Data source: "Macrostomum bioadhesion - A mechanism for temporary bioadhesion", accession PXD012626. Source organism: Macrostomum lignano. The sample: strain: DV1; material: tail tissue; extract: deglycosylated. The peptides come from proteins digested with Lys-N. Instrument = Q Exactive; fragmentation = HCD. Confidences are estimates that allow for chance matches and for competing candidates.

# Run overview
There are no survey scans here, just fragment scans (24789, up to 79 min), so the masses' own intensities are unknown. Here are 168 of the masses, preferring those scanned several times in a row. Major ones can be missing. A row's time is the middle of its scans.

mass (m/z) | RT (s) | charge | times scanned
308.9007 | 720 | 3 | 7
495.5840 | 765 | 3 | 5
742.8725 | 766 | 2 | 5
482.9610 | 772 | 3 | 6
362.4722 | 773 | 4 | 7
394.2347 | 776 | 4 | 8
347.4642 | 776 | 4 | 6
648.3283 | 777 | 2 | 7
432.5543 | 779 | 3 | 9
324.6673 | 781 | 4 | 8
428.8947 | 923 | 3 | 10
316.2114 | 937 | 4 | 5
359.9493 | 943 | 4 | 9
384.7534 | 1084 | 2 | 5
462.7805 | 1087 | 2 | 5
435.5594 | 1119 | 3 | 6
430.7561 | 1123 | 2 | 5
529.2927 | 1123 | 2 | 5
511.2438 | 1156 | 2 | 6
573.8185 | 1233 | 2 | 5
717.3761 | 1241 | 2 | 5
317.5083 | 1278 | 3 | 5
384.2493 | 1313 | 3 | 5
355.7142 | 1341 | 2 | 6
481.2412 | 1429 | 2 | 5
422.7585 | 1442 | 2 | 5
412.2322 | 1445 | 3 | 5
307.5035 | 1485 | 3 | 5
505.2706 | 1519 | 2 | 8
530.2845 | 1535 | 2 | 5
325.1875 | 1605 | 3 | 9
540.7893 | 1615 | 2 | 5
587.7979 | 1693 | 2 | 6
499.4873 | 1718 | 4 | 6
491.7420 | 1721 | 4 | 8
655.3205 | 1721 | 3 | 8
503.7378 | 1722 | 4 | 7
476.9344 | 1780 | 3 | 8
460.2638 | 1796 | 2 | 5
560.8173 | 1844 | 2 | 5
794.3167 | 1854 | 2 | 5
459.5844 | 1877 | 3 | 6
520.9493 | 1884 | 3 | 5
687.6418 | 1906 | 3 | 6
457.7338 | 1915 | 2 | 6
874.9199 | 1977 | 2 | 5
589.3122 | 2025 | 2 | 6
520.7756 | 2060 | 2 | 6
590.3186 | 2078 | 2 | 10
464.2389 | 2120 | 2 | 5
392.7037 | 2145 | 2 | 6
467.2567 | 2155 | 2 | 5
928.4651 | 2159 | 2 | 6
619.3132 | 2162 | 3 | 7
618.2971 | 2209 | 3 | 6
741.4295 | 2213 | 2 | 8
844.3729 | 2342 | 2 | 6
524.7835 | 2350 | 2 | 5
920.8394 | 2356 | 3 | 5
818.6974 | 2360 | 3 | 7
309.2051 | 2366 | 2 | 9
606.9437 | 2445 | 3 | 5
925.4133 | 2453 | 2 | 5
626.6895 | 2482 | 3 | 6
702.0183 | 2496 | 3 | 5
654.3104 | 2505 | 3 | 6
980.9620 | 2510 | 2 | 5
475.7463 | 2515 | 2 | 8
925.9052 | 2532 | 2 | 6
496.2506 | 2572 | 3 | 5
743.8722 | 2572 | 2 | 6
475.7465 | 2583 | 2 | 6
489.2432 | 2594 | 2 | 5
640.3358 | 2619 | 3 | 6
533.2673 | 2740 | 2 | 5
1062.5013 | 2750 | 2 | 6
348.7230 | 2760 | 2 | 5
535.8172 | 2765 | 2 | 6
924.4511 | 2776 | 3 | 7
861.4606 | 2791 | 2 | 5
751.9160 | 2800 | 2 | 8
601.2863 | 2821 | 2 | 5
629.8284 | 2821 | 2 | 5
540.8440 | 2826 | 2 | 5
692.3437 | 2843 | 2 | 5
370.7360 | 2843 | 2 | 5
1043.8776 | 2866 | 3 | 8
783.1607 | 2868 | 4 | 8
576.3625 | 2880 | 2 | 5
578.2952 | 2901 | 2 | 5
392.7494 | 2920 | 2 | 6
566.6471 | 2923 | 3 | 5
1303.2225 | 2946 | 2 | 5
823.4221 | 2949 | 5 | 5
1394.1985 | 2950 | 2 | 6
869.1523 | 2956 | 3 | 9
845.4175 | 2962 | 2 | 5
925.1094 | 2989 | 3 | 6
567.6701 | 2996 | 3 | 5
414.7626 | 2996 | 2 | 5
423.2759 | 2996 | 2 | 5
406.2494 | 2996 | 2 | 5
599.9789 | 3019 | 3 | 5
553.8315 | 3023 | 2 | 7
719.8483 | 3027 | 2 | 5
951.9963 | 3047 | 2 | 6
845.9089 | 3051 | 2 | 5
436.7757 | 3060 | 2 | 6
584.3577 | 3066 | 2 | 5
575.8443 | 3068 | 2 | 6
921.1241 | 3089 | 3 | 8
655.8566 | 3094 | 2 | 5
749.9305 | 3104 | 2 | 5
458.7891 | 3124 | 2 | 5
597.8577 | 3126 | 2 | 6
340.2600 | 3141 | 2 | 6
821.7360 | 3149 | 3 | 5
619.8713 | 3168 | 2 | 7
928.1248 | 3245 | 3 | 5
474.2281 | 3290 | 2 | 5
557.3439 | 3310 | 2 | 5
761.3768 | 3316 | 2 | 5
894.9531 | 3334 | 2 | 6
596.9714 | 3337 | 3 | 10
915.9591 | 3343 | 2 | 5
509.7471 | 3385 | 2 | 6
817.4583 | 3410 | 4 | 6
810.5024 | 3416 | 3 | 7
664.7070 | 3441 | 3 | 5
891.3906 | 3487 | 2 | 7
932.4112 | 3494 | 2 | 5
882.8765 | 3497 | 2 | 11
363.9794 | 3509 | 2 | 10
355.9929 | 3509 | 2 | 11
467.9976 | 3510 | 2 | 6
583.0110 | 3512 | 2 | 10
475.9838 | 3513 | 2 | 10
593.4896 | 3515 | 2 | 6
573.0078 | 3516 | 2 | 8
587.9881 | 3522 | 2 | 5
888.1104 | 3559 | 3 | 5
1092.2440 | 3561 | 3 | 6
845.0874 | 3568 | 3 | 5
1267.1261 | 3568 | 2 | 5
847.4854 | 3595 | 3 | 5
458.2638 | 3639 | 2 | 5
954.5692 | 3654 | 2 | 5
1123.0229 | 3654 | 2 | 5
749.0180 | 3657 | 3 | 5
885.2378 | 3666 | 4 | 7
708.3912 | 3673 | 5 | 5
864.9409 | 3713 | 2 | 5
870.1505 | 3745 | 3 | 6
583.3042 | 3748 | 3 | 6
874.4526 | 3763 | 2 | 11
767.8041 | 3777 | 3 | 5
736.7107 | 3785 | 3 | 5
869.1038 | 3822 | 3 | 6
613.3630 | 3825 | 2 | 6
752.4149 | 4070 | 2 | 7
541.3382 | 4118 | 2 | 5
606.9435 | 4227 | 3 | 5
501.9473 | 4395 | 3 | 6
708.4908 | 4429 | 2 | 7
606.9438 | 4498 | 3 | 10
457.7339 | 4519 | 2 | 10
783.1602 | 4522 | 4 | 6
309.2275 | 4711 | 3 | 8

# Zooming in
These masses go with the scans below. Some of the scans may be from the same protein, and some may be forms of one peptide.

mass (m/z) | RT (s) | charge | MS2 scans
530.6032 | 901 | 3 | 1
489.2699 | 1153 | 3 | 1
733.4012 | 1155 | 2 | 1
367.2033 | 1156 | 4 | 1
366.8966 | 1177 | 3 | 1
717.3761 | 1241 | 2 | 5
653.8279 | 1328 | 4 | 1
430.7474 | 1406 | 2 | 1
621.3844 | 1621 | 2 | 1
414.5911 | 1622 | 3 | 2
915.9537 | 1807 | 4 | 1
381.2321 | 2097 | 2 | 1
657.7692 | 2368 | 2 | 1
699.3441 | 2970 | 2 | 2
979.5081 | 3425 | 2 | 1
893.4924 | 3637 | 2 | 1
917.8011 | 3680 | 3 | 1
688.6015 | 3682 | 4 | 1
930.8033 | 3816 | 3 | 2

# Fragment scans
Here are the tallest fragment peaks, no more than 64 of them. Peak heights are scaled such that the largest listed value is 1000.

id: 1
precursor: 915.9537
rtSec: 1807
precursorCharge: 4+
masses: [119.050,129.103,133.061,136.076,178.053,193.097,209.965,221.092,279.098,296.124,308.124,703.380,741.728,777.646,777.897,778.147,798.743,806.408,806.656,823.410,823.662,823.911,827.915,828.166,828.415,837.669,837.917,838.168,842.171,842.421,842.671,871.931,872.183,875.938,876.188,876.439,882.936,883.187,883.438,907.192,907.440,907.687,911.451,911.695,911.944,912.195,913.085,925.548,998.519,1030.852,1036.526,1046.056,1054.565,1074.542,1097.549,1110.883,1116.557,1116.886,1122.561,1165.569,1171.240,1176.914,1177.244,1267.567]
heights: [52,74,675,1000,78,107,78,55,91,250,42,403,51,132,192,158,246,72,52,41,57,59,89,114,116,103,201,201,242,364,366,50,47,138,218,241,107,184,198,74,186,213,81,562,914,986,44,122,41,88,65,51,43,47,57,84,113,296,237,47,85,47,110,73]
Likeliest peptide: KLDRLIADREARENAAGLDNGDGSRIGGADNSGYN [low]
Fragment annotation: {"133.06": "y1", "296.12": "y2", "1267.57": "y13", "925.55": "b8", "1054.57": "b19(2+)", "703.38": "b19(3+)", "798.74": "b22(3+)", "1036.53": "b30(3+)", "1074.54": "b31(3+)", "1122.56": "b33(3+)", "1176.91": "b34(3+)", "279.10": "y2-NH3", "1046.06": "b19-NH3(2+)", "911.45": "precursor-H2O(4+)", "911.70": "precursor-NH3(4+)", "308.12": "int(SGY)", "136.08": "imm(Y)", "911.94": "precursor-NH3(4+) 13C", "912.20": "precursor-NH3(4+) 13C2", "1177.24": "b34(3+) 13C"}

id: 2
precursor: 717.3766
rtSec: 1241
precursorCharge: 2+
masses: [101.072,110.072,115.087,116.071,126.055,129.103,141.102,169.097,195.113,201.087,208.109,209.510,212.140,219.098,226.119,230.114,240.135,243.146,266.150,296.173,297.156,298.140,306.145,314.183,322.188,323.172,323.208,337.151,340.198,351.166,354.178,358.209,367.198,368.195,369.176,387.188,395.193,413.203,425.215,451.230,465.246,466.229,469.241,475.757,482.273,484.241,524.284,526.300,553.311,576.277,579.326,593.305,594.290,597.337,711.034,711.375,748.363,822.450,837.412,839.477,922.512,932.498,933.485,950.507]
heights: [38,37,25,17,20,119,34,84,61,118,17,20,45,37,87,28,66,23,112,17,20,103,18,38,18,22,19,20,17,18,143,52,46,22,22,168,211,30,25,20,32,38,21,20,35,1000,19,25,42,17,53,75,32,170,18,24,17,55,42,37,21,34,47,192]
Likeliest peptide: KTQPAAPQQPPAEA [very high]
Fragment annotation: {"219.10": "y2", "387.19": "y4", "484.24": "y5", "837.41": "y8", "358.21": "b3", "526.30": "b5", "597.34": "b6", "822.45": "b8", "950.51": "b9", "475.76": "b9(2+)", "524.28": "b10(2+)", "201.09": "y2-H2O", "369.18": "y4-H2O", "466.23": "y5-H2O", "594.29": "y6-H2O", "212.14": "b2-H2O", "340.20": "b3-H2O", "579.33": "b6-H2O", "932.50": "b9-H2O", "933.49": "b9-NH3", "922.51": "a9", "141.10": "int(PA-CO)", "169.10": "int(PA)", "195.11": "int(PP)", "226.12": "int(QP)", "230.11": "int(TQ)", "240.14": "int(PAA)", "266.15": "int(PPA)", "297.16": "int(QPA)", "298.14": "int(PAE)", "323.17": "int(QPP)", "354.18": "int(PQQ)", "368.20": "int(QPAA)", "395.19": "int(PPAE)", "425.22": "int(APQQ)", "451.23": "int(PQQP)", "465.25": "int(PAAPQ)", "593.31": "int(PAAPQQ)", "101.07": "imm(Q)"}

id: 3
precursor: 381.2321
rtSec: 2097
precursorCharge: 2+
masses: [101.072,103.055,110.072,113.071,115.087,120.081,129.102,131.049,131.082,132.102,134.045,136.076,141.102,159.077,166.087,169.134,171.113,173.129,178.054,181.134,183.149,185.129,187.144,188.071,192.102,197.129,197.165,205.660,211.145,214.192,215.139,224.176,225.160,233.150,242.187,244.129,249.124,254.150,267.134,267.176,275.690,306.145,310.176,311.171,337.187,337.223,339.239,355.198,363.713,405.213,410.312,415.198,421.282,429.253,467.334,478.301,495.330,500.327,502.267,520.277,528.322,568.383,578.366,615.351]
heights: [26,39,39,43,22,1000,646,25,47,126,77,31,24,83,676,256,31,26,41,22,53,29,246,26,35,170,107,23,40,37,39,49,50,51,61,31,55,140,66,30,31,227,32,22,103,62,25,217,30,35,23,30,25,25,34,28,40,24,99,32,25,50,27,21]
Likeliest peptide: KLPVGTF [very high]
Fragment annotation: {"166.09": "y1", "267.13": "y2", "520.28": "y5", "242.19": "b2", "339.24": "b3", "495.33": "b5", "249.12": "y2-H2O", "306.15": "y3-H2O", "405.21": "y4-H2O", "502.27": "y5-H2O", "615.35": "y6-H2O", "224.18": "b2-H2O", "225.16": "b2-NH3", "421.28": "b4-NH3", "211.15": "b4-NH3(2+)", "478.30": "b5-NH3", "578.37": "b6-H2O", "214.19": "a2", "467.33": "a5", "131.08": "int(GT-CO)", "159.08": "int(GT)", "169.13": "int(PV-CO)", "197.13": "int(PV)", "254.15": "int(PVG)", "355.20": "int(PVGT)", "120.08": "imm(F)"}

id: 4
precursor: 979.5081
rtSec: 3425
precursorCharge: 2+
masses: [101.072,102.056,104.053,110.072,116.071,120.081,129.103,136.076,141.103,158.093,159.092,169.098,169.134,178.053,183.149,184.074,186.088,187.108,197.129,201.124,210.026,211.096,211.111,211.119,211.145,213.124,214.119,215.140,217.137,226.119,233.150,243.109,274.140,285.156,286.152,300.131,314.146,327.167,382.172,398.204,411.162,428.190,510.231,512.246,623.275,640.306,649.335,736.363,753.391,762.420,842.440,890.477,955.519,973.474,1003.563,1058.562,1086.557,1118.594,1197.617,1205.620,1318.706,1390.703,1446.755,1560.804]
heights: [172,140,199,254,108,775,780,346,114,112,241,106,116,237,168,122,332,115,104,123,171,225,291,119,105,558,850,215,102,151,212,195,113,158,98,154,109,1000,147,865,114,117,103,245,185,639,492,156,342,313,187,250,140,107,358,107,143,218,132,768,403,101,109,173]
Likeliest peptide: [Acetyl]-AVNANQLSDLQLREMLT [very high]
Fragment annotation: {"233.15": "y2", "649.34": "y5", "762.42": "y6", "890.48": "y7", "1003.56": "y8", "1118.59": "y9", "1205.62": "y10", "1318.71": "y11", "1446.76": "y12", "1560.80": "y13", "213.12": "b2", "327.17": "b3", "398.20": "b4", "512.25": "b5", "640.31": "b6", "753.39": "b7", "102.06": "y1-H2O", "215.14": "y2-H2O", "623.28": "b6-NH3", "736.36": "b7-NH3", "158.09": "int(NA-CO)", "186.09": "int(NA)", "201.12": "int(LS)", "214.12": "int(VN)", "243.11": "int(NQ)", "285.16": "int(VNA)", "286.15": "int(RE)", "300.13": "int(NAN)", "314.15": "int(ANQ)", "428.19": "int(NANQ)", "101.07": "imm(Q)", "104.05": "imm(M)"}

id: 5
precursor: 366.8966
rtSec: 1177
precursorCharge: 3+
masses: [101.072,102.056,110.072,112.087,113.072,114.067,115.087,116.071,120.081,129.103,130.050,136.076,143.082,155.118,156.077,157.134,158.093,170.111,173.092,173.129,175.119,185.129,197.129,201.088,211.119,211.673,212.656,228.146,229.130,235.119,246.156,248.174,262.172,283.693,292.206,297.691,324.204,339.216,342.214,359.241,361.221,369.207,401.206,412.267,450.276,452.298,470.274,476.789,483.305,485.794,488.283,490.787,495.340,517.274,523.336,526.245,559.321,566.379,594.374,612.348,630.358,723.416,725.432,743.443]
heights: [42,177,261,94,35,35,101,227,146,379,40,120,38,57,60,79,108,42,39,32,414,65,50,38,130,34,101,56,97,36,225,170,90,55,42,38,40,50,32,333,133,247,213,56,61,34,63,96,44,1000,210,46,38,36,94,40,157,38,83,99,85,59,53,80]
Likeliest peptide: KARLAAELAR [very high]
Fragment annotation: {"175.12": "y1", "246.16": "y2", "359.24": "y3", "488.28": "y4", "559.32": "y5", "630.36": "y6", "743.44": "y7", "450.28": "y8(2+)", "485.79": "y9(2+)", "158.09": "y1-NH3", "228.15": "y2-H2O", "229.13": "y2-NH3", "342.21": "y3-NH3", "470.27": "y4-H2O", "612.35": "y6-H2O", "725.43": "y7-H2O", "476.79": "y9-H2O(2+)", "339.22": "b3-NH3", "170.11": "b3-NH3(2+)", "452.30": "b4-NH3", "523.34": "b5-NH3", "262.17": "b5-NH3(2+)", "594.37": "b6-NH3", "297.69": "b6-NH3(2+)", "723.42": "b7-NH3", "361.22": "precursor-NH3(3+)", "115.09": "int(AA-CO)", "143.08": "int(AA)", "157.13": "int(LA-CO)", "173.09": "int(AE-CO)", "185.13": "int(LA)", "201.09": "int(AE)", "412.27": "int(ARLA)", "102.06": "imm(E)", "112.09": "imm(R-NH3)"}

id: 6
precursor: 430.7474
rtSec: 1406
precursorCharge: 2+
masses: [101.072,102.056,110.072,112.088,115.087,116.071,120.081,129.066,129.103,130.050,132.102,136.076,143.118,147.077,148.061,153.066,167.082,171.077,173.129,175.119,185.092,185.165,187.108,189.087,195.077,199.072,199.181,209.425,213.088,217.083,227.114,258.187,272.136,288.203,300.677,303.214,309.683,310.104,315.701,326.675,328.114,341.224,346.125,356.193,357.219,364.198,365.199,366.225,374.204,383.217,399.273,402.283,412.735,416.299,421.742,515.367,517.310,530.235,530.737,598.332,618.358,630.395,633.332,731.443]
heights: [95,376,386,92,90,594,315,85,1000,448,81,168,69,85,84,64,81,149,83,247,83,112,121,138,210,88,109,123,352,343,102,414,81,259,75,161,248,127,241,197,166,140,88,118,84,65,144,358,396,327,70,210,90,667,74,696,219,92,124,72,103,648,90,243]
Likeliest peptide: [Acetyl]-STDVKRI [very high]
Fragment annotation: {"132.10": "y1", "288.20": "y2", "416.30": "y3", "515.37": "y4", "258.19": "y4(2+)", "630.40": "y5", "315.70": "y5(2+)", "731.44": "y6", "366.23": "y6(2+)", "130.05": "b1", "346.13": "b3", "365.20": "b6(2+)", "399.27": "y3-NH3", "357.22": "y6-H2O(2+)", "213.09": "b2-H2O", "328.11": "b3-H2O", "356.19": "b6-H2O(2+)", "102.06": "a1", "421.74": "precursor-H2O(2+)", "189.09": "int(TD-CO)", "199.07": "int(TD-H2O)", "217.08": "int(TD)", "112.09": "imm(R-NH3)"}

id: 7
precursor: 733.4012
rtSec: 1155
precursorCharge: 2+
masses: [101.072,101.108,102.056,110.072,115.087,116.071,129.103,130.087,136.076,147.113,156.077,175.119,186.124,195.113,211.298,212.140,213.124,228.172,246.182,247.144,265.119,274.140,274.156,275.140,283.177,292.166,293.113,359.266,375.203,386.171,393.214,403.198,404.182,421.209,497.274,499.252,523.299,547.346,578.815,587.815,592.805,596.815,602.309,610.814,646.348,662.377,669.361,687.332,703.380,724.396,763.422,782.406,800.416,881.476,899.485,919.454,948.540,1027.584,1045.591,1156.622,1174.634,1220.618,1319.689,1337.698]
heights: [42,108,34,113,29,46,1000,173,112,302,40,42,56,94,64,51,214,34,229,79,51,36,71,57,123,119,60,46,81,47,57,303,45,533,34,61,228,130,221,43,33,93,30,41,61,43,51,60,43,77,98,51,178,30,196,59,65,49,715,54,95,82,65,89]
Likeliest peptide: KYEPGKTDSTLVK [very high]
Fragment annotation: {"147.11": "y1", "246.18": "y2", "359.27": "y3", "547.35": "y5", "662.38": "y6", "763.42": "y7", "948.54": "y9", "1045.59": "y10", "523.30": "y10(2+)", "1174.63": "y11", "587.82": "y11(2+)", "1337.70": "y12", "292.17": "b2", "421.21": "b3", "703.38": "b6", "919.45": "b8", "1220.62": "b11", "610.81": "b11(2+)", "1319.69": "b12", "129.10": "y1-H2O", "130.09": "y1-NH3", "228.17": "y2-H2O", "1027.58": "y10-H2O", "1156.62": "y11-H2O", "578.82": "y11-H2O(2+)", "274.16": "b2-H2O", "275.14": "b2-NH3", "403.20": "b3-H2O", "404.18": "b3-NH3", "101.11": "a1", "393.21": "a3", "724.40": "precursor-H2O(2+)", "186.12": "int(GK)", "265.12": "int(YE-CO)", "283.18": "int(PGK)", "293.11": "int(YE)", "499.25": "int(PGKTD)", "102.06": "imm(E)", "136.08": "imm(Y)"}

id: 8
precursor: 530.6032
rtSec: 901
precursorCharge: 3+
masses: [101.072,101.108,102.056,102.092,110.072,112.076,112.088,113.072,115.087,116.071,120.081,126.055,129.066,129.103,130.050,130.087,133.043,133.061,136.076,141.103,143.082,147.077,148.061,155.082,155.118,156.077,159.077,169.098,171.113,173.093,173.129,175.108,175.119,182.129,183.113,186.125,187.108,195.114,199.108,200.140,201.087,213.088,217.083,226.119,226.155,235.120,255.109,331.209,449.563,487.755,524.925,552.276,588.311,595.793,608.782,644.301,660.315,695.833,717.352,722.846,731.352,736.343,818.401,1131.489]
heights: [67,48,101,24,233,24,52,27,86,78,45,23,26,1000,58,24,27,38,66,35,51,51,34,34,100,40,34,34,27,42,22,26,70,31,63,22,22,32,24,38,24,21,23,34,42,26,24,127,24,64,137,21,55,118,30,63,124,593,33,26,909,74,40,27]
Likeliest peptide: no peptide assigned

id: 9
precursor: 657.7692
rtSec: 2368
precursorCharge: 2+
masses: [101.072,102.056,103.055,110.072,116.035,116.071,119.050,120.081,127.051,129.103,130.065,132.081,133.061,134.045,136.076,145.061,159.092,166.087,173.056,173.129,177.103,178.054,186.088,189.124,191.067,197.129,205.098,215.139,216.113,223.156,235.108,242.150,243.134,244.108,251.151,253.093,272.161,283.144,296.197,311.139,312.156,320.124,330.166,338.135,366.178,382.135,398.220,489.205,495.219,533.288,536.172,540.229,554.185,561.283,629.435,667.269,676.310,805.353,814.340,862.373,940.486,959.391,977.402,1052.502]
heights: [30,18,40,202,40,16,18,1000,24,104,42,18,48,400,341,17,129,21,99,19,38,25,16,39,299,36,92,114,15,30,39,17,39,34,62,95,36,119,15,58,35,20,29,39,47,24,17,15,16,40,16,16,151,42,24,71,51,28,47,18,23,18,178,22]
Likeliest peptide: YFLHDEGDFGD [very high]
Fragment annotation: {"134.05": "y1", "191.07": "y2", "338.14": "y3", "311.14": "b2", "561.28": "b4", "676.31": "b5", "805.35": "b6", "862.37": "b7", "977.40": "b8", "489.21": "b8(2+)", "116.04": "y1-H2O", "173.06": "y2-H2O", "320.12": "y3-H2O", "959.39": "b8-H2O", "283.14": "a2", "533.29": "a4", "177.10": "int(FG-CO)", "205.10": "int(FG)", "223.16": "int(LH-CO)", "251.15": "int(LH)", "253.09": "int(HD)", "366.18": "int(LHD)", "382.14": "int(HDE)", "398.22": "int(FLH)", "495.22": "int(LHDE)", "102.06": "imm(E)", "110.07": "imm(H)", "120.08": "imm(F)", "136.08": "imm(Y)"}

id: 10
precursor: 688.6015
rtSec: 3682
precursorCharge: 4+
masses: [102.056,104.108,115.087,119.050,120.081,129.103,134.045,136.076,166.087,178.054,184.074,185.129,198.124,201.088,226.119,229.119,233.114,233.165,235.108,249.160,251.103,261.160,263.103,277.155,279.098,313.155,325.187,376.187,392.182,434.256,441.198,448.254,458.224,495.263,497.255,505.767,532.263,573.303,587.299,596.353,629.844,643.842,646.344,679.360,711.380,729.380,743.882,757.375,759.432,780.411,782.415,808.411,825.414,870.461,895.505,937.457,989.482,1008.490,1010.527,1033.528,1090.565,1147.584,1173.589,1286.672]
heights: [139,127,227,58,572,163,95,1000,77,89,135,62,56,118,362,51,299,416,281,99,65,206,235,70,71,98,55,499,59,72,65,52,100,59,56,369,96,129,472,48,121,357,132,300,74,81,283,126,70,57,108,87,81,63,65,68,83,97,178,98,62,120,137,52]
Likeliest peptide: KVRPDDAIDYLAEYLFRNNPQVD [very high]
Fragment annotation: {"134.05": "y1", "233.11": "y2", "458.22": "y4", "989.48": "y8", "596.35": "b5", "711.38": "b6", "782.42": "b7", "895.51": "b8", "448.25": "b8(2+)", "1010.53": "b9", "505.77": "b9(2+)", "1173.59": "b10", "587.30": "b10(2+)", "1286.67": "b11", "643.84": "b11(2+)", "679.36": "b12(2+)", "743.88": "b13(2+)", "825.41": "b14(2+)", "1090.57": "b18(2+)", "1147.58": "b19(2+)", "441.20": "y4-NH3", "497.26": "b9-NH3(2+)", "185.13": "int(AI)", "198.12": "int(PQ-CO)", "201.09": "int(AE)", "226.12": "int(PQ)", "229.12": "int(ID)", "233.17": "int(LF-CO)", "249.16": "int(YL-CO)", "251.10": "int(DY-CO)", "261.16": "int(LF)", "277.16": "int(YL)", "279.10": "int(DY)", "325.19": "int(PQV)", "392.18": "int(IDY)", "532.26": "int(FRNN)", "102.06": "imm(E)", "120.08": "imm(F)", "136.08": "imm(Y)"}

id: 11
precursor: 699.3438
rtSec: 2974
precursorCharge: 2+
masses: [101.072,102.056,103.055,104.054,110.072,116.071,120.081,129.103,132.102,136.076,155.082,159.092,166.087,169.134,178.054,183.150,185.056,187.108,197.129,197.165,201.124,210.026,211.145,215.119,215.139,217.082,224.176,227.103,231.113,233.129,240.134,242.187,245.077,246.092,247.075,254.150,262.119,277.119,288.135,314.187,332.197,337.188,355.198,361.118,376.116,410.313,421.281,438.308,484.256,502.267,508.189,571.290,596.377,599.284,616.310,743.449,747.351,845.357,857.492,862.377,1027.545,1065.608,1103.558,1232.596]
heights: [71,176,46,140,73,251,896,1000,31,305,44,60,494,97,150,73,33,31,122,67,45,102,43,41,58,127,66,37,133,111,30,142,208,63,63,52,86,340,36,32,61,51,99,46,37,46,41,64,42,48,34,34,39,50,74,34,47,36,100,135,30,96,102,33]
Likeliest peptide: KLPVGTFNMDEF [very high]
Fragment annotation: {"166.09": "y1", "242.19": "b2", "438.31": "b4", "596.38": "b6", "743.45": "b7", "857.49": "b8", "1103.56": "b10", "1232.60": "b11", "277.12": "y2-H2O", "224.18": "b2-H2O", "421.28": "b4-NH3", "410.31": "a4", "254.15": "int(PVG)", "355.20": "int(PVGT)", "361.12": "int(NMD)", "376.12": "int(MDE)", "502.27": "int(PVGTF)", "508.19": "int(FNMD)", "616.31": "int(PVGTFN)", "102.06": "imm(E)", "104.05": "imm(M)", "120.08": "imm(F)"}

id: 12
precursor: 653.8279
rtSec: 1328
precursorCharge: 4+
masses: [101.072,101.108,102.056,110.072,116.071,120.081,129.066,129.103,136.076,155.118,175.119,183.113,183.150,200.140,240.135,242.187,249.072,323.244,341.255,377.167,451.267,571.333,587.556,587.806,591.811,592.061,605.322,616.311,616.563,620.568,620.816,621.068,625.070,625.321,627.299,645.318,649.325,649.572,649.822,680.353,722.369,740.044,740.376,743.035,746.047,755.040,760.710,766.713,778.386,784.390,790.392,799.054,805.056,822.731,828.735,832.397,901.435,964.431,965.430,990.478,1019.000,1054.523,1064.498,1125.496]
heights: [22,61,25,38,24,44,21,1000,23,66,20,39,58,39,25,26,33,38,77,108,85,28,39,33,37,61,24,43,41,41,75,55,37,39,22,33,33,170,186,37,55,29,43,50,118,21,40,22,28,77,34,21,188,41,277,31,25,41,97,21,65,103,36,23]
Likeliest peptide: KAGEFSQARYDQLRQQSGGKKDD [high]
Fragment annotation: {"249.07": "y2", "377.17": "y3", "680.35": "y12(2+)", "743.04": "y19(3+)", "805.06": "y21(3+)", "828.74": "y22(3+)", "200.14": "b2", "627.30": "b11(2+)", "1054.52": "b19(2+)", "746.05": "b20(3+)", "183.11": "b2-NH3", "240.14": "b3-NH3", "101.11": "a1", "649.33": "precursor-H2O(4+)", "649.57": "precursor-NH3(4+)", "101.07": "imm(Q)", "102.06": "imm(E)", "120.08": "imm(F)", "136.08": "imm(Y)", "649.82": "precursor-NH3(4+) 13C"}

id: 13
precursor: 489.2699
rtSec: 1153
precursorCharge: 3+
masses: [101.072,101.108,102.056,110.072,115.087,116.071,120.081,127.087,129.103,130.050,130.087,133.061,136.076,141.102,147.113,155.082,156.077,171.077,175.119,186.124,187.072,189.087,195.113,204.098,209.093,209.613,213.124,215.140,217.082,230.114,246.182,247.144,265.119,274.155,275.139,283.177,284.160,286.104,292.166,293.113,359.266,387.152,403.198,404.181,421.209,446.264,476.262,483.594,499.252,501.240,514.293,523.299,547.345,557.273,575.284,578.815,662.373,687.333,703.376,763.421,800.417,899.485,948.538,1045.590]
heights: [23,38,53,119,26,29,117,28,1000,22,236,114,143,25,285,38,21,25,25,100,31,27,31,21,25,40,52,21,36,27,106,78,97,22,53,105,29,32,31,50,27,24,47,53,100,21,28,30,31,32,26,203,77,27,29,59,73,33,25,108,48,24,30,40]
Same neutral mass as scan 7, at another charge and at about the same time. Shared peaks include that scan's y2, y3, y5, y6, y7, y9, y10 and y10(2+).
Likeliest peptide: KYEPGKTDSTLVK [very high]
Fragment annotation: {"147.11": "y1", "246.18": "y2", "359.27": "y3", "547.35": "y5", "662.37": "y6", "763.42": "y7", "446.26": "y8(2+)", "948.54": "y9", "1045.59": "y10", "523.30": "y10(2+)", "292.17": "b2", "421.21": "b3", "575.28": "b5", "703.38": "b6", "129.10": "y1-H2O", "130.09": "y1-NH3", "514.29": "y10-H2O(2+)", "578.82": "y11-H2O(2+)", "274.16": "b2-H2O", "275.14": "b2-NH3", "403.20": "b3-H2O", "404.18": "b3-NH3", "501.24": "b4-NH3", "557.27": "b5-H2O", "101.11": "a1", "483.59": "precursor-NH3(3+)", "127.09": "int(PG-CO)", "155.08": "int(PG)", "171.08": "int(ST-H2O)", "186.12": "int(GK)", "189.09": "int(ST)", "215.14": "int(TL)", "217.08": "int(TD)", "265.12": "int(YE-CO)", "283.18": "int(PGK)", "293.11": "int(YE)", "499.25": "int(PGKTD)", "102.06": "imm(E)", "136.08": "imm(Y)"}

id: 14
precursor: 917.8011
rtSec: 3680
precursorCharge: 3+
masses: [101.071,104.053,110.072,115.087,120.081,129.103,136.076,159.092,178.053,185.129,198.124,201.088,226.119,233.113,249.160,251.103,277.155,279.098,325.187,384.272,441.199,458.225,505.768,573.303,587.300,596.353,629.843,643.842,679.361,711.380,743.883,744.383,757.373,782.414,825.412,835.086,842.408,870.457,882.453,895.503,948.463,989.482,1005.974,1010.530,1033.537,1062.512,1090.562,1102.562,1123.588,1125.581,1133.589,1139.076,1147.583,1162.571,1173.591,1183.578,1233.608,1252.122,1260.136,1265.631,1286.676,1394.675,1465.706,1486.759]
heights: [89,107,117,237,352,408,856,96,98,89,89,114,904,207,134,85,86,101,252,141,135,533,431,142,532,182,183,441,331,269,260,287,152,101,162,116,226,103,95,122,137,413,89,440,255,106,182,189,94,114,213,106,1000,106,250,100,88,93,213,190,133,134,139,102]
Same neutral mass as scan 10, at another charge and at about the same time. The peaks in common include that scan's b12(2+), b13(2+), b14(2+), b18(2+), b19(2+), y2, y4 and y8.
Likeliest peptide: KVRPDDAIDYLAEYLFRNNPQVD [very high]
Fragment annotation: {"233.11": "y2", "458.23": "y4", "842.41": "y7", "989.48": "y8", "1102.56": "y9", "1265.63": "y10", "1394.68": "y11", "1465.71": "y12", "384.27": "b3", "596.35": "b5", "711.38": "b6", "782.41": "b7", "895.50": "b8", "1010.53": "b9", "505.77": "b9(2+)", "1173.59": "b10", "587.30": "b10(2+)", "1286.68": "b11", "643.84": "b11(2+)", "679.36": "b12(2+)", "1486.76": "b13", "743.88": "b13(2+)", "825.41": "b14(2+)", "1033.54": "b17(2+)", "1090.56": "b18(2+)", "1147.58": "b19(2+)", "1260.14": "b21(2+)", "441.20": "y4-NH3", "1139.08": "b19-NH3(2+)", "185.13": "int(AI)", "198.12": "int(PQ-CO)", "201.09": "int(AE)", "226.12": "int(PQ)", "249.16": "int(YL-CO)", "251.10": "int(DY-CO)", "277.16": "int(YL)", "279.10": "int(DY)", "325.19": "int(PQV)", "101.07": "imm(Q)", "120.08": "imm(F)", "136.08": "imm(Y)", "744.38": "b13(2+) 13C"}

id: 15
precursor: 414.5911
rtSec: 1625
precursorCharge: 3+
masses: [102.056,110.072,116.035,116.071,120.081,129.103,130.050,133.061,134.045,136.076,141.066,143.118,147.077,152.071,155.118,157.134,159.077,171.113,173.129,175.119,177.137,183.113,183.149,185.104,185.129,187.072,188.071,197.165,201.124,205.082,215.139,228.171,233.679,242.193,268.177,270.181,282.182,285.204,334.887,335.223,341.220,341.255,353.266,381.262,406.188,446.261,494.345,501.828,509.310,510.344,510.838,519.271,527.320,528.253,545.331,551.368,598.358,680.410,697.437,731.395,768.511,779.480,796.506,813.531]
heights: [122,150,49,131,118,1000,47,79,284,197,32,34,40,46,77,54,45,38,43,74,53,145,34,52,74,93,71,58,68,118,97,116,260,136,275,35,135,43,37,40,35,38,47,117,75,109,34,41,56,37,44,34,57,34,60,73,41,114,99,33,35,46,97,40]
Likeliest peptide: KRILGEVKLAD [very high]
Fragment annotation: {"134.05": "y1", "205.08": "y2", "446.26": "y4", "545.33": "y5", "731.40": "y7", "285.20": "b2", "697.44": "b6", "796.51": "b7", "116.04": "y1-H2O", "187.07": "y2-H2O", "527.32": "y5-H2O", "268.18": "b2-NH3", "381.26": "b3-NH3", "494.35": "b4-NH3", "551.37": "b5-NH3", "680.41": "b6-NH3", "779.48": "b7-NH3", "510.34": "b9-H2O(2+)", "510.84": "b9-NH3(2+)", "768.51": "a7", "341.26": "int(VKL)", "102.06": "imm(E)"}

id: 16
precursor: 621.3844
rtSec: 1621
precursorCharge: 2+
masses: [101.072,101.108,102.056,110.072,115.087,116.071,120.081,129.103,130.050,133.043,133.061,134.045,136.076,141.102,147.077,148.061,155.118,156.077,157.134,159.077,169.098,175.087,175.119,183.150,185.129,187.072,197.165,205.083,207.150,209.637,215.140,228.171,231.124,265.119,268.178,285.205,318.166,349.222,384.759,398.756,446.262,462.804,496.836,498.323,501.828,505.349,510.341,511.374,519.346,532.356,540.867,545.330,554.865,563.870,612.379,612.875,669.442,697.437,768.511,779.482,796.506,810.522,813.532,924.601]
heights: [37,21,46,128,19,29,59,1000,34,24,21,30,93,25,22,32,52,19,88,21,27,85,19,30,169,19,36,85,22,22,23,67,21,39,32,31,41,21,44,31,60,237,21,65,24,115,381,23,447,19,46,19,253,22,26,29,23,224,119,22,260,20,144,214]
The same neutral mass as scan 15, at another charge and at about the same time. Shared peaks include scan 15's b2, b6, b7, y1, y2, y4 and y5.
Likeliest peptide: KRILGEVKLAD [very high]
Fragment annotation: {"134.05": "y1", "205.08": "y2", "318.17": "y3", "446.26": "y4", "545.33": "y5", "285.21": "b2", "511.37": "b4", "697.44": "b6", "349.22": "b6(2+)", "796.51": "b7", "398.76": "b7(2+)", "924.60": "b8", "462.80": "b8(2+)", "519.35": "b9(2+)", "554.87": "b10(2+)", "187.07": "y2-H2O", "268.18": "b2-NH3", "779.48": "b7-NH3", "510.34": "b9-H2O(2+)", "101.11": "a1", "669.44": "a6", "768.51": "a7", "612.38": "precursor-H2O(2+)", "612.88": "precursor-NH3(2+)", "157.13": "int(LA-CO)", "185.13": "int(LA)", "228.17": "int(VK)", "102.06": "imm(E)"}

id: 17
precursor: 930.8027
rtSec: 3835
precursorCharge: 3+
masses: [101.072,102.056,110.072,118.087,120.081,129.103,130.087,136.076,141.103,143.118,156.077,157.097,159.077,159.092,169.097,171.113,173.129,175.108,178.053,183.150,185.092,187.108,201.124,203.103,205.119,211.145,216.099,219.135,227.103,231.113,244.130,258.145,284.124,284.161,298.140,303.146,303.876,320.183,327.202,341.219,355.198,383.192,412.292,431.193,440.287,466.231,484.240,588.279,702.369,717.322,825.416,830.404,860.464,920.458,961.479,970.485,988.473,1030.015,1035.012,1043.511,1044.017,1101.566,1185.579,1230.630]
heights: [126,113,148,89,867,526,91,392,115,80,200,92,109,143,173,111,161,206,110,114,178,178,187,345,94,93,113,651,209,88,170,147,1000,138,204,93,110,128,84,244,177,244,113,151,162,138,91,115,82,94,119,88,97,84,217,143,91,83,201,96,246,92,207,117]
Likeliest peptide: KLSDPQITAFEPEAFGNLIEGLDFH picked at isotope +2 [high]
Fragment annotation: {"156.08": "y1", "303.15": "y2", "588.28": "y5", "717.32": "y6", "830.40": "y7", "1230.63": "b11", "101.07": "imm(Q)", "102.06": "imm(E)", "110.07": "imm(H)", "120.08": "imm(F)"}

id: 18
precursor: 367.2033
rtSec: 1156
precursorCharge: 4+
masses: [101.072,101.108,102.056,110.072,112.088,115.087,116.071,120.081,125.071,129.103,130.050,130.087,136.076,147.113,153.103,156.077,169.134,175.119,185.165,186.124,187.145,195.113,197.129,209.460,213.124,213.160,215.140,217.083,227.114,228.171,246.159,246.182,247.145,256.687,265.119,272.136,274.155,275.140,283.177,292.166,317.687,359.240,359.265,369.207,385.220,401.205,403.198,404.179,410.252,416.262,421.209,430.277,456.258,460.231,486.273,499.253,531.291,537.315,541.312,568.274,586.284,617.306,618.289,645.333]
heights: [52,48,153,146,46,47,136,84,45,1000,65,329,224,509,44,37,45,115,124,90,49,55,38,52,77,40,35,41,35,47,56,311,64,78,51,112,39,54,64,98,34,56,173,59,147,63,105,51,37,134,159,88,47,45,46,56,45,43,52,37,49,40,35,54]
Same neutral mass as scan 7, in a different charge state and at about the same time. The peaks in common include that scan's b2, b3, y1, y2 and y3.
Likeliest peptide: KYEPGKTDSTLVK [very high]
Fragment annotation: {"147.11": "y1", "246.18": "y2", "359.27": "y3", "292.17": "b2", "421.21": "b3", "460.23": "b8(2+)", "129.10": "y1-H2O", "130.09": "y1-NH3", "228.17": "y2-H2O", "274.16": "b2-H2O", "275.14": "b2-NH3", "403.20": "b3-H2O", "404.18": "b3-NH3", "101.11": "a1", "283.18": "int(PGK)", "499.25": "int(PGKTD)", "586.28": "int(PGKTDS)", "102.06": "imm(E)", "136.08": "imm(Y)"}

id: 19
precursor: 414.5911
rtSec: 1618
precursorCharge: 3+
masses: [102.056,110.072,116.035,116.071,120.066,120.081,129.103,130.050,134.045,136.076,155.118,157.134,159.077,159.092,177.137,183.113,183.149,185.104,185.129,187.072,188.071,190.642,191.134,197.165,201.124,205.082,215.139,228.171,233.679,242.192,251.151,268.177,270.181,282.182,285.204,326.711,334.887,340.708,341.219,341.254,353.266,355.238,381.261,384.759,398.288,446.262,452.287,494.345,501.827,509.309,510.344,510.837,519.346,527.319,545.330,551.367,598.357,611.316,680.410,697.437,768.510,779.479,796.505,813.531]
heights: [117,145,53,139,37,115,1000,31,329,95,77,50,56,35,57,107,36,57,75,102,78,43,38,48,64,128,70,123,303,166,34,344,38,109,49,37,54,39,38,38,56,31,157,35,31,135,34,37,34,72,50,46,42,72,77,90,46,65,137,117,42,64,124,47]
Same precursor as scan 15 and at about the same time. Recurring here: scan 15's b2, b6, b7, y1, y2, y4 and y5.
Likeliest peptide: KRILGEVKLAD [very high]
Fragment annotation: {"134.05": "y1", "205.08": "y2", "446.26": "y4", "545.33": "y5", "285.20": "b2", "398.29": "b3", "697.44": "b6", "796.51": "b7", "519.35": "b9(2+)", "116.04": "y1-H2O", "187.07": "y2-H2O", "527.32": "y5-H2O", "268.18": "b2-NH3", "381.26": "b3-NH3", "190.64": "b3-H2O(2+)", "191.13": "b3-NH3(2+)", "494.35": "b4-NH3", "551.37": "b5-NH3", "680.41": "b6-NH3", "340.71": "b6-NH3(2+)", "779.48": "b7-NH3", "510.34": "b9-H2O(2+)", "510.84": "b9-NH3(2+)", "768.51": "a7", "341.25": "int(VKL)", "102.06": "imm(E)"}

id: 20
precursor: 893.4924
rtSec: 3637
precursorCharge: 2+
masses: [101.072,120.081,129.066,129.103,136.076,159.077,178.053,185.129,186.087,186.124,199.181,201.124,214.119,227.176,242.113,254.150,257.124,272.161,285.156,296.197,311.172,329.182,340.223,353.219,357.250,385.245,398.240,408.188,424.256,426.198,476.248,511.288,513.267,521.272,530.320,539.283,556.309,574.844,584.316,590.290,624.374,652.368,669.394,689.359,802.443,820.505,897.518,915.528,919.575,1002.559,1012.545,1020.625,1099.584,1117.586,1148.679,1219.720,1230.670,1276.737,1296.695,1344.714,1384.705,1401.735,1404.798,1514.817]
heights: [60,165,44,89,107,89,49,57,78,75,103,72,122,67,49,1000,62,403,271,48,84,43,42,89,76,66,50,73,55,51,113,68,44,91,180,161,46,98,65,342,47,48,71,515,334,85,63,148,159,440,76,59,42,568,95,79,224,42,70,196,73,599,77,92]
Likeliest peptide: ASLLGNLDSLIVNRVDS [very high]
Fragment annotation: {"476.25": "y4", "590.29": "y5", "689.36": "y6", "802.44": "y7", "915.53": "y8", "1002.56": "y9", "1117.59": "y10", "1230.67": "y11", "1344.71": "y12", "1401.74": "y13", "1514.82": "y14", "159.08": "b2", "272.16": "b3", "385.25": "b4", "556.31": "b6", "669.39": "b7", "897.52": "y8-H2O", "1099.58": "y10-H2O", "1384.71": "y13-NH3", "254.15": "b3-H2O", "424.26": "b5-H2O", "539.28": "b6-NH3", "652.37": "b7-NH3", "357.25": "a4", "186.12": "int(VN-CO)", "199.18": "int(LL-CO)", "201.12": "int(SL)", "214.12": "int(VN)", "227.18": "int(LL)", "285.16": "int(LGN)", "398.24": "int(LLGN)"}

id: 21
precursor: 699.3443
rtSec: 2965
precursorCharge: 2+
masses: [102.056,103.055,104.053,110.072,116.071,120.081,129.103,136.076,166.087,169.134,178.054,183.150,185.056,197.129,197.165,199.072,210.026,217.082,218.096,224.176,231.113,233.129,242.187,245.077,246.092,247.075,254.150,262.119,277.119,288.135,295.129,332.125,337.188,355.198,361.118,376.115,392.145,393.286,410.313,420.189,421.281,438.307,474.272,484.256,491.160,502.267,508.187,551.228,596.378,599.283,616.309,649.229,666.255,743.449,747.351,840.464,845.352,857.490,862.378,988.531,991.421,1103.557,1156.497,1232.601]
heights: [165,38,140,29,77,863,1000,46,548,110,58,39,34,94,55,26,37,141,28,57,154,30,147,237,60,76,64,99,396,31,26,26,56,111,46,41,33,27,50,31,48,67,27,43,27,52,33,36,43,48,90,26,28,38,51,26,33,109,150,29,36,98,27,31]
Same precursor as scan 11 and at about the same time. Shared peaks include that scan's b2, b4, b6, b7, b8, b10, b11 and y1.
Likeliest peptide: KLPVGTFNMDEF [very high]
Fragment annotation: {"166.09": "y1", "295.13": "y2", "1156.50": "y10", "242.19": "b2", "438.31": "b4", "596.38": "b6", "743.45": "b7", "857.49": "b8", "988.53": "b9", "1103.56": "b10", "1232.60": "b11", "277.12": "y2-H2O", "392.15": "y3-H2O", "224.18": "b2-H2O", "421.28": "b4-NH3", "840.46": "b8-NH3", "410.31": "a4", "169.13": "int(PV-CO)", "197.13": "int(PV)", "217.08": "int(DE-CO)", "218.10": "int(NM-CO)", "245.08": "int(DE)", "246.09": "int(NM)", "247.08": "int(MD)", "254.15": "int(PVG)", "262.12": "int(FN)", "355.20": "int(PVGT)", "361.12": "int(NMD)", "376.12": "int(MDE)", "420.19": "int(GTFN)", "502.27": "int(PVGTF)", "508.19": "int(FNMD)", "616.31": "int(PVGTFN)", "102.06": "imm(E)", "104.05": "imm(M)", "120.08": "imm(F)"}

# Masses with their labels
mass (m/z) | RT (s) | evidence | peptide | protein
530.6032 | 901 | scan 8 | no label | -
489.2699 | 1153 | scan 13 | KYEPGKTDSTLVK | Uncharacterized protein (A0A267FZR0)
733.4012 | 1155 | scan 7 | KYEPGKTDSTLVK | Uncharacterized protein (A0A267FZR0)
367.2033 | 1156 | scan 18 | KYEPGKTDSTLVK | Uncharacterized protein (A0A267FZR0)
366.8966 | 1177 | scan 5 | KARLAAELAR | LEM domain-containing protein (A0A267EUI1)
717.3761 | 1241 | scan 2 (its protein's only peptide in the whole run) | KTQPAAPQQPPAEA | Plectin/eS10 N-terminal domain-containing protein (A0A267EKI7) (rests on one peptide)
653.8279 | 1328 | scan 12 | KAGEFSQARYDQLRQQSGGKKDD | Uncharacterized protein (A0A267FZR0)
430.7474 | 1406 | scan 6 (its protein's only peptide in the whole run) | [Acetyl]-STDVKRI | a variant or close relative of omega-amidase (A0A1I8GQD5) (rests on one peptide)
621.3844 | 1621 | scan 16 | KRILGEVKLAD | Uncharacterized protein (A0A267FZR0)
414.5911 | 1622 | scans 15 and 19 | KRILGEVKLAD | Uncharacterized protein (A0A267FZR0)
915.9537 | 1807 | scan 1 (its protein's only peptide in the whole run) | KLDRLIADREARENAAGLDNGDGSRIGGADNSGYN (uncertain) | Transporter (A0A1I8J6K1), if the peptide is right (rests on one peptide)
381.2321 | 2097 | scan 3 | KLPVGTF | Uncharacterized protein (A0A267FZR0)
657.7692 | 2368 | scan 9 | YFLHDEGDFGD | Uncharacterized protein (A0A267FZR0)
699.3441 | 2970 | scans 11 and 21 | KLPVGTFNMDEF | Uncharacterized protein (A0A267FZR0)
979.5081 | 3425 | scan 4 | [Acetyl]-AVNANQLSDLQLREMLT | LEM domain-containing protein (A0A267EUI1)
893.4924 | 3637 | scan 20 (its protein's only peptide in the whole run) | ASLLGNLDSLIVNRVDS | Beta-galactosidase (A0A1I8HPV3) (rests on one peptide)
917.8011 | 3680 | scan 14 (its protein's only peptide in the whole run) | KVRPDDAIDYLAEYLFRNNPQVD | Adenylate kinase 7 (A0A267EVK4) (rests on one peptide)
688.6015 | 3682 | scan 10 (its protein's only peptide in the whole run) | KVRPDDAIDYLAEYLFRNNPQVD | Adenylate kinase 7 (A0A267EVK4) (rests on one peptide)
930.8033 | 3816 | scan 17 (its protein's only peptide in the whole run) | KLSDPQITAFEPEAFGNLIEGLDFH picked at isotope +2 | calcium/calmodulin-dependent protein kinase (A0A267F019) (rests on one peptide)

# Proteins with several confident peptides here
- Scans 3, 7, 9, 11, 12, 13, 15, 16, 18, 19 and 21: 6 peptides of Uncharacterized protein (BOX15_Mlig012955g1, A0A267FZR0). These scans cover residues 34-46, 195-228, 273-284 and 407-417 of its 427 residues.
- Scans 4 and 5: 2 peptides of LEM domain-containing protein (BOX15_Mlig006813g1, A0A267EUI1). These scans cover residues 2-18 and 615-624 of its 700 residues.